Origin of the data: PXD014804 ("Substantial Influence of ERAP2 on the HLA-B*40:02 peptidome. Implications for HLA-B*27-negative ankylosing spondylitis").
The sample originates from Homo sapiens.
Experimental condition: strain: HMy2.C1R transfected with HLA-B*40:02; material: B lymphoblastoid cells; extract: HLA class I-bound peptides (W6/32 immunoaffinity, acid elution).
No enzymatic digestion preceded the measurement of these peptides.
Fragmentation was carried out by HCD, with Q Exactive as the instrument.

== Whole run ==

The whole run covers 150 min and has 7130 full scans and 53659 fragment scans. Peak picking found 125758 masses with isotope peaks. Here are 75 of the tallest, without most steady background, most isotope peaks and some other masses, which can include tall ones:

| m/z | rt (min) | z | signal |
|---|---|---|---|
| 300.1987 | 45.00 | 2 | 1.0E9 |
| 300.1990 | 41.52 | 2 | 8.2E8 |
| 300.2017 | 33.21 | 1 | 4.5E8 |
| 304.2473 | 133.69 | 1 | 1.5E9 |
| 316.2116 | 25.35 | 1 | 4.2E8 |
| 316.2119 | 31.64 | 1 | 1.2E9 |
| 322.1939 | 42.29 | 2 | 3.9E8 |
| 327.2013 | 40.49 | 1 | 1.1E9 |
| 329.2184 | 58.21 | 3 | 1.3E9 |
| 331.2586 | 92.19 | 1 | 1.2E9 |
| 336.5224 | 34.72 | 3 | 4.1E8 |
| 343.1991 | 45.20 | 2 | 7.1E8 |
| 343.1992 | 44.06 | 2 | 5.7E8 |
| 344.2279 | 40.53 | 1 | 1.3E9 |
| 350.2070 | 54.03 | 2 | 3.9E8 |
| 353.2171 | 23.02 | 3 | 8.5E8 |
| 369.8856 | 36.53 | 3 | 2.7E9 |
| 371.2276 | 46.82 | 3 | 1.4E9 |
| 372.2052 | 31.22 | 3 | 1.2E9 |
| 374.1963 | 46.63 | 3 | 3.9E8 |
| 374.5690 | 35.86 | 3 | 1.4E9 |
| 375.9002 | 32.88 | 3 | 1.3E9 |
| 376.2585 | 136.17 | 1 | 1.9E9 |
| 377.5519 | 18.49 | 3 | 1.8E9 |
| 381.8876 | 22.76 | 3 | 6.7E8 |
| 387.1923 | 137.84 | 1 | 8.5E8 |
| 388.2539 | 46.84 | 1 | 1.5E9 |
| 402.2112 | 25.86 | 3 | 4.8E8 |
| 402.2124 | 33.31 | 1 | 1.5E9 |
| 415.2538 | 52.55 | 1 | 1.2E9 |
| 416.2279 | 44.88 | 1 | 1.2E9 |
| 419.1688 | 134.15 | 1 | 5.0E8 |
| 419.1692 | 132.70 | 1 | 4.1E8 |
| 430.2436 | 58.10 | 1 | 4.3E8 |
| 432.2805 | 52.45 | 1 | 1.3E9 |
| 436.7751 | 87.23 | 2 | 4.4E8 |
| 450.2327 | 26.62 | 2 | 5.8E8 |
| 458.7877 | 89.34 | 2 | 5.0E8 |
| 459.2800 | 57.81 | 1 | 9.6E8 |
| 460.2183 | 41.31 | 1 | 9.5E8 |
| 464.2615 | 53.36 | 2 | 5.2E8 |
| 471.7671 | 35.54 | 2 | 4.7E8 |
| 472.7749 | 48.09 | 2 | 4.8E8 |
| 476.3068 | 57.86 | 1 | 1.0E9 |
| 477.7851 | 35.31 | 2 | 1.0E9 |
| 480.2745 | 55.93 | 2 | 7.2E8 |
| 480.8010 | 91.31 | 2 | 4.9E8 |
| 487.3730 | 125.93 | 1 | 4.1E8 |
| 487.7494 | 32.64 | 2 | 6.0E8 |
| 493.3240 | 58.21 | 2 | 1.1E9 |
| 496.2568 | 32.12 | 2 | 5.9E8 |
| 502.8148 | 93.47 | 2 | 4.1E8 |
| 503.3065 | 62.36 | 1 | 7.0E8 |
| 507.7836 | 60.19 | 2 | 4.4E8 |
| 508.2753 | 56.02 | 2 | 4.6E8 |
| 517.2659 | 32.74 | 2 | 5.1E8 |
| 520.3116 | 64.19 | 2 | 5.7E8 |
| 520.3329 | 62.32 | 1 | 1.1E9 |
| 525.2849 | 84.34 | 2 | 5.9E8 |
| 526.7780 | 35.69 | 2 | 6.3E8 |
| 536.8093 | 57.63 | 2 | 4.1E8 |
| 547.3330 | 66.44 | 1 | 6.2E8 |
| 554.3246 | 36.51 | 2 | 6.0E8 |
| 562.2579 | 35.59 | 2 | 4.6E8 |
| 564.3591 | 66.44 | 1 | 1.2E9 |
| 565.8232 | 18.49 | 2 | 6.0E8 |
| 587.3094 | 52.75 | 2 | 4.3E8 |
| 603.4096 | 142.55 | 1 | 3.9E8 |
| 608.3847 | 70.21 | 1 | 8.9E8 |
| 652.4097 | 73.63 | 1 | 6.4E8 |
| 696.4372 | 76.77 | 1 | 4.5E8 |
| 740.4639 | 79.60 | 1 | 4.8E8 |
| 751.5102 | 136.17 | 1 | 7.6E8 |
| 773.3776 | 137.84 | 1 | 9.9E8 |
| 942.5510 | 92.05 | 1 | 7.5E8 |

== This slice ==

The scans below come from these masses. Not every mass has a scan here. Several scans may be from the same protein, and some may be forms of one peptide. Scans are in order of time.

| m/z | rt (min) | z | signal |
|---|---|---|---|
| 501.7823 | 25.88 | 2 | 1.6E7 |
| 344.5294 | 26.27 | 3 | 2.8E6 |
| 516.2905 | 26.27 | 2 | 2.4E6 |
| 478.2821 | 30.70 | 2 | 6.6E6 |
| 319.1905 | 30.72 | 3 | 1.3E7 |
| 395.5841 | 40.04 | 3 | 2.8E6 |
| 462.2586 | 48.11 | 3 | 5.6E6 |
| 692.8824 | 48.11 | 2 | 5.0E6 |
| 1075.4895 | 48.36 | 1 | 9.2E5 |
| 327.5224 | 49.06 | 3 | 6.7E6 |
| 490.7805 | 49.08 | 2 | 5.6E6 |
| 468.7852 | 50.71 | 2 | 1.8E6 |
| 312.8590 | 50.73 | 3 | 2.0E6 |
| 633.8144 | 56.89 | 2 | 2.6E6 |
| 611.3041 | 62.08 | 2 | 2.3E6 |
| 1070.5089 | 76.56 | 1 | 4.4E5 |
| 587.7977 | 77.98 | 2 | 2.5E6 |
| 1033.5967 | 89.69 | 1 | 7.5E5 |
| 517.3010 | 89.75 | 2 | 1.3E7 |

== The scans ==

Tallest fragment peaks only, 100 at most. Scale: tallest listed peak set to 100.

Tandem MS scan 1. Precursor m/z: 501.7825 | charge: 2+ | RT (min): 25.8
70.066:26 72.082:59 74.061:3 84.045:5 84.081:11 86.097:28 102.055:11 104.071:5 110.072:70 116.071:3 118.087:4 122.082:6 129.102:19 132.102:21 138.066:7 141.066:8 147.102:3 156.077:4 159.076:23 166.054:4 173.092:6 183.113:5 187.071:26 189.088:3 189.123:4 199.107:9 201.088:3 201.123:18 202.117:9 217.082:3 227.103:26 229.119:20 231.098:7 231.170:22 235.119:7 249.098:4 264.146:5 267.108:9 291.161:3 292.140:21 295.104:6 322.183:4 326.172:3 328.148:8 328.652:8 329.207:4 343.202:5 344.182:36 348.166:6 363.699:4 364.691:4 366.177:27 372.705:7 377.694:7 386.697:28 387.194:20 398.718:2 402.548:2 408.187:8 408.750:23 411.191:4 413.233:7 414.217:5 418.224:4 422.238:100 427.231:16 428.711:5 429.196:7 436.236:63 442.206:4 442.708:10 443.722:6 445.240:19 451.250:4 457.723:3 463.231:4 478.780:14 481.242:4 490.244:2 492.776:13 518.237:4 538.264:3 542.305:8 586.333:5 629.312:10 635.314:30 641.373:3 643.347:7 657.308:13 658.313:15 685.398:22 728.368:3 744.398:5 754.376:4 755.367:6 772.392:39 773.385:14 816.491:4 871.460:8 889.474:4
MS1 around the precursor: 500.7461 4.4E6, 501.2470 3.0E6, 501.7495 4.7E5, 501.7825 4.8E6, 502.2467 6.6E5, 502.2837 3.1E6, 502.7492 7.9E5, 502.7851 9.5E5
What it could be:
#1 GEARKTEVL (0.99)
Protein: Tyrosine-protein kinase JAK3 (JAK3, P52333)
Fragment matches: 132.102 -> y1+, 231.170 -> y2+, 816.491 -> y7+, 408.750 -> y7++, 187.071 -> b2+, 414.217 -> b4+, 542.305 -> b5+, 643.347 -> b6+, 322.183 -> b6++, 772.392 -> b7+, 386.697 -> b7++, 871.460 -> b8+, 436.236 -> b8++, 754.376 -> b7-H2O+, 755.367 -> b7-NH3+, 377.694 -> b7-H2O++, 427.231 -> b8-H2O++, 159.076 -> a2+, 744.398 -> a7+, 492.776 -> p-H2O++, 72.082 -> imm V, 74.061 -> imm T, 84.045 -> imm E-H2O, 84.081 -> imm K-NH3, 86.097 -> imm L/I, 102.055 -> imm E
Another precursor seems to contribute: VEHPGHPEV, 2+, precursor 500.75. Ions: 118.087 -> y1+, 229.119 -> b2+, 344.182 -> y3+, 366.177 -> b3+, 463.231 -> b4+, 481.242 -> y4+, 538.264 -> y5+, 635.314 -> y6+, 657.308 -> b6+

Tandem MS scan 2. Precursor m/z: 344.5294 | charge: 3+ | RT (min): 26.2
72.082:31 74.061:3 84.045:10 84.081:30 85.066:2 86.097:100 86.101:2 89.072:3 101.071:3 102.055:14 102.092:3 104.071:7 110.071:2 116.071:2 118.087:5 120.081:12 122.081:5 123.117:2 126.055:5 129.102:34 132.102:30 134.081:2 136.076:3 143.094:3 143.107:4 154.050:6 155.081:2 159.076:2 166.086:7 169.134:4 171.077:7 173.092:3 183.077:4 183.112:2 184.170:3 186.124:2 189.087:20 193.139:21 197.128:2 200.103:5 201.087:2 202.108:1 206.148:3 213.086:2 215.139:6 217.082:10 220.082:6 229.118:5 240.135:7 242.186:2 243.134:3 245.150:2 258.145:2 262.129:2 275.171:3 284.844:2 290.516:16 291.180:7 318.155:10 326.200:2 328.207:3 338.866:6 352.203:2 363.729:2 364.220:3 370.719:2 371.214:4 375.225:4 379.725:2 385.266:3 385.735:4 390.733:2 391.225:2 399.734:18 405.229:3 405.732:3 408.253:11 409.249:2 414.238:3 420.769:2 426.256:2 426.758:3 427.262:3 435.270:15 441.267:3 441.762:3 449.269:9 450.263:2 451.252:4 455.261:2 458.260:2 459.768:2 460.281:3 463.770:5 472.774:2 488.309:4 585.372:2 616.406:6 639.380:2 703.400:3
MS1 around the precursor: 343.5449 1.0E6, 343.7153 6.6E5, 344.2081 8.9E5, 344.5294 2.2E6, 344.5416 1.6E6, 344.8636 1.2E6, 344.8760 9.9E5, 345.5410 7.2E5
What it could be:
#1 SEAQKIKEV (0.99)
Protein: Probable ATP-dependent RNA helicase DDX10 (DDX10, Q13206)
Fragment matches: 118.087 -> y1+, 375.225 -> y3+, 488.309 -> y4+, 616.406 -> y5+, 408.253 -> y7++, 472.774 -> y8++, 217.082 -> b2+, 229.118 -> y2-H2O+, 363.729 -> y6-H2O++, 364.220 -> y6-NH3++, 463.770 -> y8-H2O++, 189.087 -> a2+, 72.082 -> imm V, 84.045 -> imm E-H2O, 84.081 -> imm K-NH3, 86.097 -> imm L/I, 101.071 -> imm Q, 102.055 -> imm E

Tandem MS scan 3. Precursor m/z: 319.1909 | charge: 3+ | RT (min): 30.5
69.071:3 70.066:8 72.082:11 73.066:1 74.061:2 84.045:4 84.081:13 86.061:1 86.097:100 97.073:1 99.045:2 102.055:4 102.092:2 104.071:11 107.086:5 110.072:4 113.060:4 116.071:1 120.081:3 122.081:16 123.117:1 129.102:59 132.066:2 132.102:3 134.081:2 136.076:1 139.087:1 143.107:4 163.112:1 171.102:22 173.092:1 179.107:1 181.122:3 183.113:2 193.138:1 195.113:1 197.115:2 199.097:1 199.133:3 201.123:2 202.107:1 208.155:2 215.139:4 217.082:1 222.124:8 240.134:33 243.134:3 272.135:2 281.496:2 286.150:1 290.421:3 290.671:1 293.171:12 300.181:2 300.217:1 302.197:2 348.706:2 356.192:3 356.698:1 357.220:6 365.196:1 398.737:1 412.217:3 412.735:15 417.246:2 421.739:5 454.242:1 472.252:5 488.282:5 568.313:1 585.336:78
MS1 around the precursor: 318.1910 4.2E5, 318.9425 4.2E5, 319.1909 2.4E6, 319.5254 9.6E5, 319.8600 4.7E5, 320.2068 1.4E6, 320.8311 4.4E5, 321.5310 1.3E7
What it could be:
#1 LEKPAREL (0.99)
Protein: RNA polymerase II subunit A C-terminal domain phosphatase (CTDP1, Q9Y5B0)
Fragment matches: 132.102 -> y1+, 417.246 -> y3+, 488.282 -> y4+, 585.336 -> y5+, 293.171 -> y5++, 357.220 -> y6++, 421.739 -> y7++, 281.496 -> y7+++, 243.134 -> b2+, 412.735 -> b7++, 568.313 -> y5-NH3+, 348.706 -> y6-NH3++, 215.139 -> a2+, 286.150 -> int RE, 454.242 -> int PARE, 70.066 -> imm P, 84.045 -> imm E-H2O, 84.081 -> imm K-NH3, 86.097 -> imm L/I, 102.055 -> imm E

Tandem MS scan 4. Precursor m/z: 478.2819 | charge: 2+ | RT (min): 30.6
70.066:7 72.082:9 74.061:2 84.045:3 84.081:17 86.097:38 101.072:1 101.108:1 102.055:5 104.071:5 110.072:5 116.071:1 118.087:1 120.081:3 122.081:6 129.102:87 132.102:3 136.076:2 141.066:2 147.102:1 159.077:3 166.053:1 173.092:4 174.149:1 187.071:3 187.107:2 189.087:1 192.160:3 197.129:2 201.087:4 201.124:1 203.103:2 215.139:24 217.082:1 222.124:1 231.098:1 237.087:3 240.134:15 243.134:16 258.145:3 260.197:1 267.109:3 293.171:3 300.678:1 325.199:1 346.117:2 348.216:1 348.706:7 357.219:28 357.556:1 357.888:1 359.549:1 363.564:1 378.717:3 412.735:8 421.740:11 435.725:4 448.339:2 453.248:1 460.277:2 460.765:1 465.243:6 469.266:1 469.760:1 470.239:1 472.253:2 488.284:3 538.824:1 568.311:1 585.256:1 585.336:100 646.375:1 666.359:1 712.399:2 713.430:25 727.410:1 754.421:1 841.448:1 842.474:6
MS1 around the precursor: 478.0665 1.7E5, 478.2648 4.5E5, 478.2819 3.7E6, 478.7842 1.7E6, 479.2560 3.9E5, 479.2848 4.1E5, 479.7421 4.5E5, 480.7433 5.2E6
Same neutral mass as scan 3, at another charge and at about the same time. Recurring here: scan 3's b2+, b7++, y1+, y4+, y5+, y5++, y6++ and y7++.
What it could be:
#1 LEKPAREL (0.99)
Protein: RNA polymerase II subunit A C-terminal domain phosphatase (CTDP1, Q9Y5B0)
Fragment matches: 132.102 -> y1+, 488.284 -> y4+, 585.336 -> y5+, 293.171 -> y5++, 713.430 -> y6+, 357.219 -> y6++, 842.474 -> y7+, 421.740 -> y7++, 243.134 -> b2+, 348.216 -> b6++, 412.735 -> b7++, 568.311 -> y5-NH3+, 348.706 -> y6-NH3++, 215.139 -> a2+, 240.134 -> int EK-H2O, 258.145 -> int EK, 325.199 -> int PAR, 70.066 -> imm P, 84.045 -> imm E-H2O, 84.081 -> imm K-NH3, 86.097 -> imm L/I, 101.108 -> imm K, 102.055 -> imm E

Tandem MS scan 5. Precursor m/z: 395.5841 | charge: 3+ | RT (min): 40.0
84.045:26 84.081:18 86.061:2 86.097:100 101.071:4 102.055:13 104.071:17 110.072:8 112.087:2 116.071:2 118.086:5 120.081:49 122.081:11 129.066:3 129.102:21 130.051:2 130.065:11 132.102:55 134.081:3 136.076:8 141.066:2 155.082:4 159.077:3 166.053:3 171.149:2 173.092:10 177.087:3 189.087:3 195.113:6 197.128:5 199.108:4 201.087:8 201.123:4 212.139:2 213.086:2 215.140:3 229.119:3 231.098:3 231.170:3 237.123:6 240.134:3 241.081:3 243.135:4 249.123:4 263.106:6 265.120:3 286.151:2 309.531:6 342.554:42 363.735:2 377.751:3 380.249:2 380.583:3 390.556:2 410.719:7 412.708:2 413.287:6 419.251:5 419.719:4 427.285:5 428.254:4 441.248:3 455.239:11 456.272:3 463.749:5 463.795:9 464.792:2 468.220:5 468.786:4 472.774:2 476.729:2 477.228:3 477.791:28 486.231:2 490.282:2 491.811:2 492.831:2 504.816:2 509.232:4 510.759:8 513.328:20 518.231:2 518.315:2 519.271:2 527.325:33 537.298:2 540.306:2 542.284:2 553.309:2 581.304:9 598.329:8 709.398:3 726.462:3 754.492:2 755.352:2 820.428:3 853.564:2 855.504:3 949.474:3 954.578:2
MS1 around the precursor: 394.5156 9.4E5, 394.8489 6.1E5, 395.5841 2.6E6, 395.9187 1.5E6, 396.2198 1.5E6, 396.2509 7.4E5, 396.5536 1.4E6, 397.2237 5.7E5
What it could be:
#1 AEKRLKEVVL (0.98)
Protein: Myosin-14 (MYH14, Q7Z406)
Fragment matches: 132.102 -> y1+, 231.170 -> y2+, 492.831 -> y8++, 201.087 -> b2+, 726.462 -> b6+, 363.735 -> b6++, 855.504 -> b7+, 428.254 -> b7++, 954.578 -> b8+, 477.791 -> b8++, 527.325 -> b9++, 419.251 -> b7-H2O++, 468.786 -> b8-H2O++, 518.315 -> b9-H2O++, 173.092 -> a2+, 84.045 -> imm E-H2O, 84.081 -> imm K-NH3, 86.097 -> imm L/I, 102.055 -> imm E, 112.087 -> imm R-NH3

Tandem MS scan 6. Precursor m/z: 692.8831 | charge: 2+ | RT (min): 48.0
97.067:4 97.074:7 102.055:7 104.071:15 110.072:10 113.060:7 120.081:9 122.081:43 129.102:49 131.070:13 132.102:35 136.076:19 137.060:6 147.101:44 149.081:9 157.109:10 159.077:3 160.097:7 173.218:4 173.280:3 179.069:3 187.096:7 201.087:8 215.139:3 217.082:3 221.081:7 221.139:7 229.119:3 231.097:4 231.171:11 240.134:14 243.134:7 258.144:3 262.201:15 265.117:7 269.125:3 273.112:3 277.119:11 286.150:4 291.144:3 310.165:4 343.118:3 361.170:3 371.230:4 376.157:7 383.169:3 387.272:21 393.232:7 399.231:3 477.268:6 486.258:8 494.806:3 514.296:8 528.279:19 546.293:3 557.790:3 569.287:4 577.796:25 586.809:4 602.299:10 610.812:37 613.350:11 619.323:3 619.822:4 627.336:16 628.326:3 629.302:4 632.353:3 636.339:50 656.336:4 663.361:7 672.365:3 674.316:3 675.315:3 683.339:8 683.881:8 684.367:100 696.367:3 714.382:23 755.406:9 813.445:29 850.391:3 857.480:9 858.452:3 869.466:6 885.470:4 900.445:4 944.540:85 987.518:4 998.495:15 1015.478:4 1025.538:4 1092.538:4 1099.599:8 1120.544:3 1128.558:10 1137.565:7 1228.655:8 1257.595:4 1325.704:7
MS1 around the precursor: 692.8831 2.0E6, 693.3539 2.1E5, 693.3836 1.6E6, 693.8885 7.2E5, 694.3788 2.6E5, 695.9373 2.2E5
What it could be:
#1 REIEQVNERVL (0.99)
Protein: TCF3 fusion partner (TFPT, P0C1Z6)
Fragment matches: 132.102 -> y1+, 231.171 -> y2+, 387.272 -> y3+, 857.480 -> y7+, 1099.599 -> y9+, 1228.655 -> y10+, 286.150 -> b2+, 399.231 -> b3+, 528.279 -> b4+, 656.336 -> b5+, 755.406 -> b6+, 998.495 -> b8+, 577.796 -> b9++, 627.336 -> b10++, 269.125 -> b2-NH3+, 1137.565 -> b9-NH3+, 569.287 -> b9-NH3++, 683.881 -> p-H2O++, 684.367 -> p-NH3++, 102.055 -> imm E

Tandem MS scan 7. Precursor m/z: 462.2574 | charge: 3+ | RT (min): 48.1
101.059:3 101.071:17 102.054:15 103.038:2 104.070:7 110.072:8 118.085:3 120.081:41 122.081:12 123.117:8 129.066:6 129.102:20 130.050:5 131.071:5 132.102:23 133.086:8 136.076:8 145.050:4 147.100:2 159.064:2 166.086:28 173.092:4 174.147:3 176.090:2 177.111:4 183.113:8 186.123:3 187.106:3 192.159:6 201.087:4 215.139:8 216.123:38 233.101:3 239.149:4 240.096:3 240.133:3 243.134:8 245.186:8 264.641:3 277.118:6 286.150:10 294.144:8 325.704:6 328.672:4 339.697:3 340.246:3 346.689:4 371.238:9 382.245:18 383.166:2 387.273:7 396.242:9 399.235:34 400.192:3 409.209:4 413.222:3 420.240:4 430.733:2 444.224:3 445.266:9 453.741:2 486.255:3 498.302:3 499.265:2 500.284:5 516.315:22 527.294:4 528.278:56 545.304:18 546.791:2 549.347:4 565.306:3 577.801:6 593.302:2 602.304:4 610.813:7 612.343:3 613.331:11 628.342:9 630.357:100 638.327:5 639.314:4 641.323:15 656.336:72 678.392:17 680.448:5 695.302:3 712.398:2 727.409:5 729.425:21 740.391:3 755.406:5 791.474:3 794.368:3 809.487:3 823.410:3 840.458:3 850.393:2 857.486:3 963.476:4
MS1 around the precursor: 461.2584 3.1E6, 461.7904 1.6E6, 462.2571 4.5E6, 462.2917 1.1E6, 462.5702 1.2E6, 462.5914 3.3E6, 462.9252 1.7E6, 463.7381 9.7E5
Same neutral mass as scan 6, in a different charge state and at about the same time. Recurring here: that scan's b3+, b4+, b5+, b6+, b9++, y1+, y3+ and y7+.
What it could be:
#1 REIEQVNERVL (0.99)
Protein: TCF3 fusion partner (TFPT, P0C1Z6)
Fragment matches: 132.102 -> y1+, 387.273 -> y3+, 516.315 -> y4+, 630.357 -> y5+, 729.425 -> y6+, 857.486 -> y7+, 286.150 -> b2+, 399.235 -> b3+, 528.278 -> b4+, 264.641 -> b4++, 656.336 -> b5+, 328.672 -> b5++, 755.406 -> b6+, 577.801 -> b9++, 498.302 -> y4-H2O+, 612.343 -> y5-H2O+, 613.331 -> y5-NH3+, 712.398 -> y6-NH3+, 840.458 -> y7-NH3+, 420.240 -> y7-H2O++, 638.327 -> b5-H2O+, 639.314 -> b5-NH3+, 371.238 -> a3+, 500.284 -> a4+, 628.342 -> a5+, 727.409 -> a6+, 215.139 -> int EI-CO, 243.134 -> int EI, 400.192 -> int NER, 499.265 -> int VNER, 101.071 -> imm Q, 102.054 -> imm E

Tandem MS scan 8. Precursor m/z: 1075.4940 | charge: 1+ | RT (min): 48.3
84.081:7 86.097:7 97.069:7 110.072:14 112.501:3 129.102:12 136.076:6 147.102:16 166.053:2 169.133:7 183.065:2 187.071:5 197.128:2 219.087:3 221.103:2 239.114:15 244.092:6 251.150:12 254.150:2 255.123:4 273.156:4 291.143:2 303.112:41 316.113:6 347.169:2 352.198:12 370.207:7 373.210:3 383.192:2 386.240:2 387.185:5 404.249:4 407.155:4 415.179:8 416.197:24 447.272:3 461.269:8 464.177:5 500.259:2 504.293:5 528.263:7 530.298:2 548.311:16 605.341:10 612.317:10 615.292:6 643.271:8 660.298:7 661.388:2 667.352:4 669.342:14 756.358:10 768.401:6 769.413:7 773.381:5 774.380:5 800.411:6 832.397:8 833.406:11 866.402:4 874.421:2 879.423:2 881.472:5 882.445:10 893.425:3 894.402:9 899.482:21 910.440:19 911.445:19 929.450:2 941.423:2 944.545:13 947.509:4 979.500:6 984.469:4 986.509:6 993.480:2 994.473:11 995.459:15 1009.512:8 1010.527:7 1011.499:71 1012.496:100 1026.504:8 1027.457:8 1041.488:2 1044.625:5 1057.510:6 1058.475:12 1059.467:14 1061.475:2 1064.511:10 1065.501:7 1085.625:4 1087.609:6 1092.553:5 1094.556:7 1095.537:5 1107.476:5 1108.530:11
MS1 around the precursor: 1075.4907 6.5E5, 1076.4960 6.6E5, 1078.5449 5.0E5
What it could be:
#1 NEYGPVLHM[Oxidation] (0.99)
Protein: Pleiotropic regulator 1 (PLRG1, O43660)
Fragment matches: 166.053 -> y1+, 303.112 -> y2+, 416.197 -> y3+, 612.317 -> y5+, 669.342 -> y6+, 832.397 -> y7+, 244.092 -> b2+, 407.155 -> b3+, 464.177 -> b4+, 660.298 -> b6+, 773.381 -> b7+, 910.440 -> b8+, 239.114 -> y2-CH4SO+, 352.198 -> y3-CH4SO+, 605.341 -> y6-CH4SO+, 768.401 -> y7-CH4SO+, 643.271 -> b6-NH3+, 756.358 -> b7-NH3+, 882.445 -> a8+, 254.150 -> int GPV, 447.272 -> int PVLH, 86.097 -> imm L/I, 110.072 -> imm H, 136.076 -> imm Y, 911.445 -> b8+ isotope

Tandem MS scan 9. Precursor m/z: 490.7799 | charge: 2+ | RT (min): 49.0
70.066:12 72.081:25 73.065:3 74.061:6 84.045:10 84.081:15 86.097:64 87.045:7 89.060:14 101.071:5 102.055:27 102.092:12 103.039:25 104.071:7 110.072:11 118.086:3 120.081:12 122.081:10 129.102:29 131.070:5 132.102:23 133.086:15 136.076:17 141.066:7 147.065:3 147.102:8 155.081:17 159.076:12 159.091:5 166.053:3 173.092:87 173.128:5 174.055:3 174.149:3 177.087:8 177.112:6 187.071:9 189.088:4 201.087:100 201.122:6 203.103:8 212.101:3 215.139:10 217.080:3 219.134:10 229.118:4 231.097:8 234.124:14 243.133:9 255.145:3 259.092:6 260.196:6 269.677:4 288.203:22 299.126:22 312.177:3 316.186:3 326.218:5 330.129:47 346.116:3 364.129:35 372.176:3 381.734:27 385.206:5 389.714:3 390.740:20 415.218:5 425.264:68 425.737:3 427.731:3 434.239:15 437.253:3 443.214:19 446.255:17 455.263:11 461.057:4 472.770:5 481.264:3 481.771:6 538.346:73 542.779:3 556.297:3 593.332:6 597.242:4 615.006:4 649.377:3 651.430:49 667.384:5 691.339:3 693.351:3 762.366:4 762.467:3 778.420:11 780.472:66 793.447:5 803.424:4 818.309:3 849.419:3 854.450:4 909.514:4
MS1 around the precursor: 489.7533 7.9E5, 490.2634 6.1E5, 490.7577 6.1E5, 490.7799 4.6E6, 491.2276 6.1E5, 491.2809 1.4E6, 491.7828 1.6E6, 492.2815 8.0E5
What it could be:
#1 AEELIHRL (0.99)
Protein: Axin-1 (AXIN1, O15169)
Fragment matches: 132.102 -> y1+, 288.203 -> y2+, 425.264 -> y3+, 538.346 -> y4+, 269.677 -> y4++, 651.430 -> y5+, 326.218 -> y5++, 780.472 -> y6+, 390.740 -> y6++, 909.514 -> y7+, 455.263 -> y7++, 201.087 -> b2+, 330.129 -> b3+, 443.214 -> b4+, 556.297 -> b5+, 693.351 -> b6+, 762.467 -> y6-H2O+, 381.734 -> y6-H2O++, 446.255 -> y7-H2O++, 173.092 -> a2+, 415.218 -> a4+, 481.771 -> p-H2O++, 215.139 -> int EL-CO, 231.097 -> int EE-CO, 243.133 -> int EL, 259.092 -> int EE, 372.176 -> int EEL, 84.045 -> imm E-H2O, 86.097 -> imm L/I, 102.055 -> imm E, 110.072 -> imm H

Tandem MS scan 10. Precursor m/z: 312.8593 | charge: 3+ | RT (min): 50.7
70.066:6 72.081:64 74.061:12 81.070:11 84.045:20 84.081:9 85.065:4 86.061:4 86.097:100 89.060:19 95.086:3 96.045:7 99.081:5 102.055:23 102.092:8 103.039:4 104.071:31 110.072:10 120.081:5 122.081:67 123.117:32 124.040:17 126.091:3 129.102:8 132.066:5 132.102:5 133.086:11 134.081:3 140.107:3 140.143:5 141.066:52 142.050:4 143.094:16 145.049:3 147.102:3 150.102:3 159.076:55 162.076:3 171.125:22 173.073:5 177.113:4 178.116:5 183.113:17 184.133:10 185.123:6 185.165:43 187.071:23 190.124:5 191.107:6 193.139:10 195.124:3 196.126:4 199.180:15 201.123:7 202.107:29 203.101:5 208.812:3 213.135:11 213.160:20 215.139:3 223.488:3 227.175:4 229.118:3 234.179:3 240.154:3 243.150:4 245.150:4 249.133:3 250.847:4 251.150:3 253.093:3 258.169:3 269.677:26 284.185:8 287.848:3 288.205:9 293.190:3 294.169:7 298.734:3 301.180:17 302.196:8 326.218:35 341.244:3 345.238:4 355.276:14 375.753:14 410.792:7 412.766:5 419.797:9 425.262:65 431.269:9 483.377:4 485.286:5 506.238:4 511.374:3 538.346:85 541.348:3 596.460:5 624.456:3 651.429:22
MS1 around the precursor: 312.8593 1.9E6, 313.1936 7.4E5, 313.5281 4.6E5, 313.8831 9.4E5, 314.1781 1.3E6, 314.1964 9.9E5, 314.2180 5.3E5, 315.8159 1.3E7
What it could be:
#1 GEVLLHRL (0.99)
Protein: Anaphase-promoting complex subunit 4 (ANAPC4, Q9UJX5)
Fragment matches: 132.102 -> y1+, 288.205 -> y2+, 425.262 -> y3+, 213.135 -> y3++, 538.346 -> y4+, 269.677 -> y4++, 651.429 -> y5+, 326.218 -> y5++, 375.753 -> y6++, 187.071 -> b2+, 431.269 -> y7-H2O++, 159.076 -> a2+, 185.165 -> int VL-CO, 199.180 -> int LL-CO, 201.123 -> int EV-CO, 213.160 -> int VL, 227.175 -> int LL, 229.118 -> int EV, 251.150 -> int LH, 294.169 -> int HR, 72.081 -> imm V, 84.045 -> imm E-H2O, 86.097 -> imm L/I, 102.055 -> imm E, 110.072 -> imm H

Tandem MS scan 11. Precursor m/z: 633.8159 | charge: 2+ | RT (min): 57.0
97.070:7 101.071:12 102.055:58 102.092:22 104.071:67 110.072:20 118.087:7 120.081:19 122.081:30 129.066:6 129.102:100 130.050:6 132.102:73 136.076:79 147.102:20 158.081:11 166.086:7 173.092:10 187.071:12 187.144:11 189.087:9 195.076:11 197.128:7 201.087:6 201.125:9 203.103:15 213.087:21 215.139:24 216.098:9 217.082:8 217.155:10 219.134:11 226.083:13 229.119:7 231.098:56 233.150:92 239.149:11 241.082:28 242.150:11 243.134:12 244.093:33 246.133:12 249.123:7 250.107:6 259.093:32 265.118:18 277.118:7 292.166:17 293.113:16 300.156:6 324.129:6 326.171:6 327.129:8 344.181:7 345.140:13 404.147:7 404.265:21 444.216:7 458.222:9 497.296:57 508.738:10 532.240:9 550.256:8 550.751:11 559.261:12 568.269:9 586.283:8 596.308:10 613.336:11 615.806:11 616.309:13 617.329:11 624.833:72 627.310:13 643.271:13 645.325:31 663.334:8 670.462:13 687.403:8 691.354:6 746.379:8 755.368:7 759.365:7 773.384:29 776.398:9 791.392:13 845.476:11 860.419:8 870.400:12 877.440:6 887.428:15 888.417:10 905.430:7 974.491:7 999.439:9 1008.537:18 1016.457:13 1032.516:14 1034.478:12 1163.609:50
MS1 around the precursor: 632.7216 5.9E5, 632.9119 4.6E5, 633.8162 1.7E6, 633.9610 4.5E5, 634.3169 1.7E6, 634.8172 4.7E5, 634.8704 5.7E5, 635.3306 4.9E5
What it could be:
#1 EEYKLQNETL (0.99)
Protein: Cyclin-A2 (CCNA2, P20248)
Fragment matches: 132.102 -> y1+, 233.150 -> y2+, 845.476 -> y7+, 1008.537 -> y8+, 259.093 -> b2+, 550.256 -> b4+, 663.334 -> b5+, 791.392 -> b6+, 905.430 -> b7+, 1034.478 -> b8+, 568.269 -> b9++, 215.139 -> y2-H2O+, 344.181 -> y3-H2O+, 458.222 -> y4-H2O+, 586.283 -> y5-H2O+, 241.082 -> b2-H2O+, 404.147 -> b3-H2O+, 532.240 -> b4-H2O+, 645.325 -> b5-H2O+, 773.384 -> b6-H2O+, 887.428 -> b7-H2O+, 888.417 -> b7-NH3+, 444.216 -> b7-H2O++, 1016.457 -> b8-H2O+, 508.738 -> b8-H2O++, 559.261 -> b9-H2O++, 102.055 -> a1+, 231.098 -> a2+, 877.440 -> a7+, 327.129 -> int NET-H2O, 345.140 -> int NET, 101.071 -> imm Q, 136.076 -> imm Y

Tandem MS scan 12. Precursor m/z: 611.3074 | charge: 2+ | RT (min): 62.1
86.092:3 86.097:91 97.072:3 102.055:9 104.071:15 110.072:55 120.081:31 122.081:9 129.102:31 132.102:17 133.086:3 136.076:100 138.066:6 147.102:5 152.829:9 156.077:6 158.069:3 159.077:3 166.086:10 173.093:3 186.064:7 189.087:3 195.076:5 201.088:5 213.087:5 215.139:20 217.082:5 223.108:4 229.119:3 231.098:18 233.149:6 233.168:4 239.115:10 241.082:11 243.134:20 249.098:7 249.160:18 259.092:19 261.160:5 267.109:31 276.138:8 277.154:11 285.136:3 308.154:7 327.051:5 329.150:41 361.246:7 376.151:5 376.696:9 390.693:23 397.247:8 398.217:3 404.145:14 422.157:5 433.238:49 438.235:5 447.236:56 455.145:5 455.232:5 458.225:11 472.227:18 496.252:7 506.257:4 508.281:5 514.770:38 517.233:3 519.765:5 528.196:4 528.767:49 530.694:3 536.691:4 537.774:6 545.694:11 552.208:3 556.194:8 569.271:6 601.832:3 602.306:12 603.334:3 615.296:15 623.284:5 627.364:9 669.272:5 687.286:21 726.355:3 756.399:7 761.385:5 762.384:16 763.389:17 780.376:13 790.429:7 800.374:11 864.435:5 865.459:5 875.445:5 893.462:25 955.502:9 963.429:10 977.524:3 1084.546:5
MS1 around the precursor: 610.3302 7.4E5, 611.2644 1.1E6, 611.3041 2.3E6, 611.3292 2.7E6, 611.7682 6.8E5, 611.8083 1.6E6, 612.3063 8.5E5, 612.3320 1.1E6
What it could be:
#1 HETKHFIYF (0.99)
Protein: Dynein light chain 1, cytoplasmic (DYNLL1, P63167) (or a close relative)
Fragment matches: 166.086 -> y1+, 329.150 -> y2+, 726.355 -> y5+, 955.502 -> y7+, 1084.546 -> y8+, 267.109 -> b2+, 496.252 -> b4+, 780.376 -> b6+, 390.693 -> b6++, 893.462 -> b7+, 447.236 -> b7++, 528.767 -> b8++, 249.098 -> b2-H2O+, 615.296 -> b5-H2O+, 308.154 -> b5-H2O++, 875.445 -> b7-H2O+, 519.765 -> b8-H2O++, 239.115 -> a2+, 602.306 -> p-H2O++, 213.087 -> int ET-H2O, 231.098 -> int ET, 249.160 -> int IY-CO, 261.160 -> int FI, 277.154 -> int IY, 285.136 -> int HF, 398.217 -> int HFI, 86.097 -> imm L/I, 102.055 -> imm E, 110.072 -> imm H, 120.081 -> imm F, 136.076 -> imm Y

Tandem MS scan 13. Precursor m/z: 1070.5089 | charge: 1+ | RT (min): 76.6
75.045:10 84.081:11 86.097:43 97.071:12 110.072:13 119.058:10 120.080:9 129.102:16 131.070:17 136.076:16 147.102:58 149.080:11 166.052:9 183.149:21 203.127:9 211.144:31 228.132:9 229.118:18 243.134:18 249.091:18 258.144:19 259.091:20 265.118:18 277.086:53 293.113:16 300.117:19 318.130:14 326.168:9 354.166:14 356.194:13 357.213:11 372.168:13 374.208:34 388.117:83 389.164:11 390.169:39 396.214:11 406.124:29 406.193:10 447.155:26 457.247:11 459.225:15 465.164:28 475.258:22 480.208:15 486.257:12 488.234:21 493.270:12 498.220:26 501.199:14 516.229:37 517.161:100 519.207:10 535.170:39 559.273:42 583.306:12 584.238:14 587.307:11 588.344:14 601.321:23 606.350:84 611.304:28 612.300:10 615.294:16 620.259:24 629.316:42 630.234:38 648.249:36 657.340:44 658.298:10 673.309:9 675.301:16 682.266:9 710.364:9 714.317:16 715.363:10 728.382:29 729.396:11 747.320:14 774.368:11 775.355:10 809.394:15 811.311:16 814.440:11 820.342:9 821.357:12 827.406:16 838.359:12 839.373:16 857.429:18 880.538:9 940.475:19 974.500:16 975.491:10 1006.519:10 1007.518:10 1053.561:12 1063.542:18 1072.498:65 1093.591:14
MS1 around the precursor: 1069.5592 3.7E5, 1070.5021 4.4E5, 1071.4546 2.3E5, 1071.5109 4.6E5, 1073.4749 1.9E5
What it could be:
#1 SETM[Oxidation]PLYTL (0.90)
Protein: RNA polymerase II subunit A C-terminal domain phosphatase (CTDP1, Q9Y5B0)
Fragment matches: 396.214 -> y3+, 606.350 -> y5+, 318.130 -> b3+, 465.164 -> b4+, 675.301 -> b6+, 838.359 -> b7+, 588.344 -> y5-H2O+, 447.155 -> b4-H2O+, 498.220 -> b5-CH4SO+, 611.304 -> b6-CH4SO+, 774.368 -> b7-CH4SO+, 86.097 -> imm L/I, 136.076 -> imm Y

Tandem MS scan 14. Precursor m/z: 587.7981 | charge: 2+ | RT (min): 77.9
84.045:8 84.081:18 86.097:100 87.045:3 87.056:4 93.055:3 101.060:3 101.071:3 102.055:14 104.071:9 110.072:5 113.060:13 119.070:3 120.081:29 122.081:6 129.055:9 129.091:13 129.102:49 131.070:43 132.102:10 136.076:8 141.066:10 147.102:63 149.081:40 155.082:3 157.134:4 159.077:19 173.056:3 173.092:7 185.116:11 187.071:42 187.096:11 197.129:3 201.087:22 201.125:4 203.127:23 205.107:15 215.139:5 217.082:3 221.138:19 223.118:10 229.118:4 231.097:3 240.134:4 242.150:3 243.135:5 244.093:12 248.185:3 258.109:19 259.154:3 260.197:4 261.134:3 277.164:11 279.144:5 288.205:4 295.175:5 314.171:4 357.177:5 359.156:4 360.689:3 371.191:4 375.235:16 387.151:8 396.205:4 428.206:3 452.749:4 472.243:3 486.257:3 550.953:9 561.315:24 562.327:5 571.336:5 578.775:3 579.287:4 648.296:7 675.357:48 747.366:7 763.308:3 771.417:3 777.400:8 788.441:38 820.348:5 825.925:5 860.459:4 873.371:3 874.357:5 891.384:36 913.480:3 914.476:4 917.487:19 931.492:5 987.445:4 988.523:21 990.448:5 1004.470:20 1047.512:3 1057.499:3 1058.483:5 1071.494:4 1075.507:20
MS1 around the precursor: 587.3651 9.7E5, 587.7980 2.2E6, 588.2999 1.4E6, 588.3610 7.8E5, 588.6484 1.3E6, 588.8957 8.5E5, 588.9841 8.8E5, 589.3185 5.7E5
What it could be:
#1 GEAELNWSRL (0.99)
Protein: Leucine-rich repeat-containing protein 58 (LRRC58, Q96CX6)
Fragment matches: 132.102 -> y1+, 288.205 -> y2+, 375.235 -> y3+, 561.315 -> y4+, 675.357 -> y5+, 788.441 -> y6+, 917.487 -> y7+, 988.523 -> y8+, 187.071 -> b2+, 258.109 -> b3+, 387.151 -> b4+, 771.417 -> y6-NH3+, 159.077 -> a2+, 359.156 -> a4+, 579.287 -> p-NH3++, 314.171 -> int AEL, 357.177 -> int ELN, 84.045 -> imm E-H2O, 86.097 -> imm L/I, 87.056 -> imm N, 102.055 -> imm E

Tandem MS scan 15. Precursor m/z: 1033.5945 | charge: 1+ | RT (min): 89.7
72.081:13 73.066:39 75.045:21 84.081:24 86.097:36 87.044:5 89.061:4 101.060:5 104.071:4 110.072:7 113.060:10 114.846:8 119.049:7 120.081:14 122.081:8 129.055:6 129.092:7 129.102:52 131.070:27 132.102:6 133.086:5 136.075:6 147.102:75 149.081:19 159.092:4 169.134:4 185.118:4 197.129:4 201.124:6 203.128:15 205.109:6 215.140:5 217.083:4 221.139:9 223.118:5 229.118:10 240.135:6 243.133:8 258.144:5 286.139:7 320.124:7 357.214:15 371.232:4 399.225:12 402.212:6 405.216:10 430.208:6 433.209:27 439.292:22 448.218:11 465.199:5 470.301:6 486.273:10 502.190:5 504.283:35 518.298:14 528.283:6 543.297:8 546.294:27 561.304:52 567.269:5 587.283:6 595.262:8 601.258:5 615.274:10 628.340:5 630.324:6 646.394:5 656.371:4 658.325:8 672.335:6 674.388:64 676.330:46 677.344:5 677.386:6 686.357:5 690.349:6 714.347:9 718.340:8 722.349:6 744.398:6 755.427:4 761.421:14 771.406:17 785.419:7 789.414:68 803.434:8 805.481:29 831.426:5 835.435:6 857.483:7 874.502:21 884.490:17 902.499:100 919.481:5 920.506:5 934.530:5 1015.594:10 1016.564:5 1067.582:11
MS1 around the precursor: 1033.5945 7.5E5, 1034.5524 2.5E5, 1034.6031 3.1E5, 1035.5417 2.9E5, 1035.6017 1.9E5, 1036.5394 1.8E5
What it could be:
#1 VEKFGDLIL (0.95)
Protein: Pre-mRNA-processing-splicing factor 8 (PRPF8, Q6P2Q9)
Fragment matches: 132.102 -> y1+, 677.386 -> y6+, 805.481 -> y7+, 934.530 -> y8+, 229.118 -> b2+, 357.214 -> b3+, 504.283 -> b4+, 561.304 -> b5+, 676.330 -> b6+, 789.414 -> b7+, 902.499 -> b8+, 486.273 -> b4-H2O+, 543.297 -> b5-H2O+, 658.325 -> b6-H2O+, 771.406 -> b7-H2O+, 884.490 -> b8-H2O+, 201.124 -> a2+, 761.421 -> a7+, 874.502 -> a8+, 1016.564 -> p-NH3+, 286.139 -> int GDL, 320.124 -> int FGD, 399.225 -> int GDLI, 405.216 -> int EKF, 433.209 -> int FGDL, 448.218 -> int KFGD, 72.081 -> imm V, 84.081 -> imm K-NH3, 86.097 -> imm L/I, 120.081 -> imm F

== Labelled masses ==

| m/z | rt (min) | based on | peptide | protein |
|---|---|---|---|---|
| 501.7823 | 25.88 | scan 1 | GEARKTEVL | JAK3 |
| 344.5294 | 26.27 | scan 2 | SEAQKIKEV | DDX10 |
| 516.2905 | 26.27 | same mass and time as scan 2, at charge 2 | SEAQKIKEV | DDX10 |
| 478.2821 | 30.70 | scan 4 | LEKPAREL | CTDP1 |
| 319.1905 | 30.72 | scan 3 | LEKPAREL | CTDP1 |
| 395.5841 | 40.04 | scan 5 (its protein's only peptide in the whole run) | AEKRLKEVVL | MYH14 (rests on one peptide) |
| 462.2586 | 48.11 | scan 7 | REIEQVNERVL | TFPT |
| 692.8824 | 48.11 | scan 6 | REIEQVNERVL | TFPT |
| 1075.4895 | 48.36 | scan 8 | NEYGPVLHM[Oxidation] | PLRG1 |
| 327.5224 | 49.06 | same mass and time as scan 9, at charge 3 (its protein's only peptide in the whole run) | AEELIHRL | AXIN1 (rests on one peptide) |
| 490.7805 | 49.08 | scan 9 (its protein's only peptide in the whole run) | AEELIHRL | AXIN1 (rests on one peptide) |
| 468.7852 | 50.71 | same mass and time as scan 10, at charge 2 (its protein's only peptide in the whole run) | GEVLLHRL | ANAPC4 (rests on one peptide) |
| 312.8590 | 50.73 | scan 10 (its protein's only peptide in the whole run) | GEVLLHRL | ANAPC4 (rests on one peptide) |
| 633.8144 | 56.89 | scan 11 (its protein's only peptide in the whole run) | EEYKLQNETL | CCNA2 (rests on one peptide) |
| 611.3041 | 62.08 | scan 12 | HETKHFIYF | DYNLL1 (or a close relative) |
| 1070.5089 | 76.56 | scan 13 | SETM[Oxidation]PLYTL | CTDP1 |
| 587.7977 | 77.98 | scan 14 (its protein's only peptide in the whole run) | GEAELNWSRL | LRRC58 (rests on one peptide) |
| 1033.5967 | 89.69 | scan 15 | VEKFGDLIL | PRPF8 |
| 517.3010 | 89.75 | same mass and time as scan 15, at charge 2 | VEKFGDLIL | PRPF8 |

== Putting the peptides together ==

- Scans 3, 4 and 13: 2 peptides of RNA polymerase II subunit A C-terminal domain phosphatase (CTDP1, Q9Y5B0). These scans cover residues 377-384 and 841-849 of its 961 residues.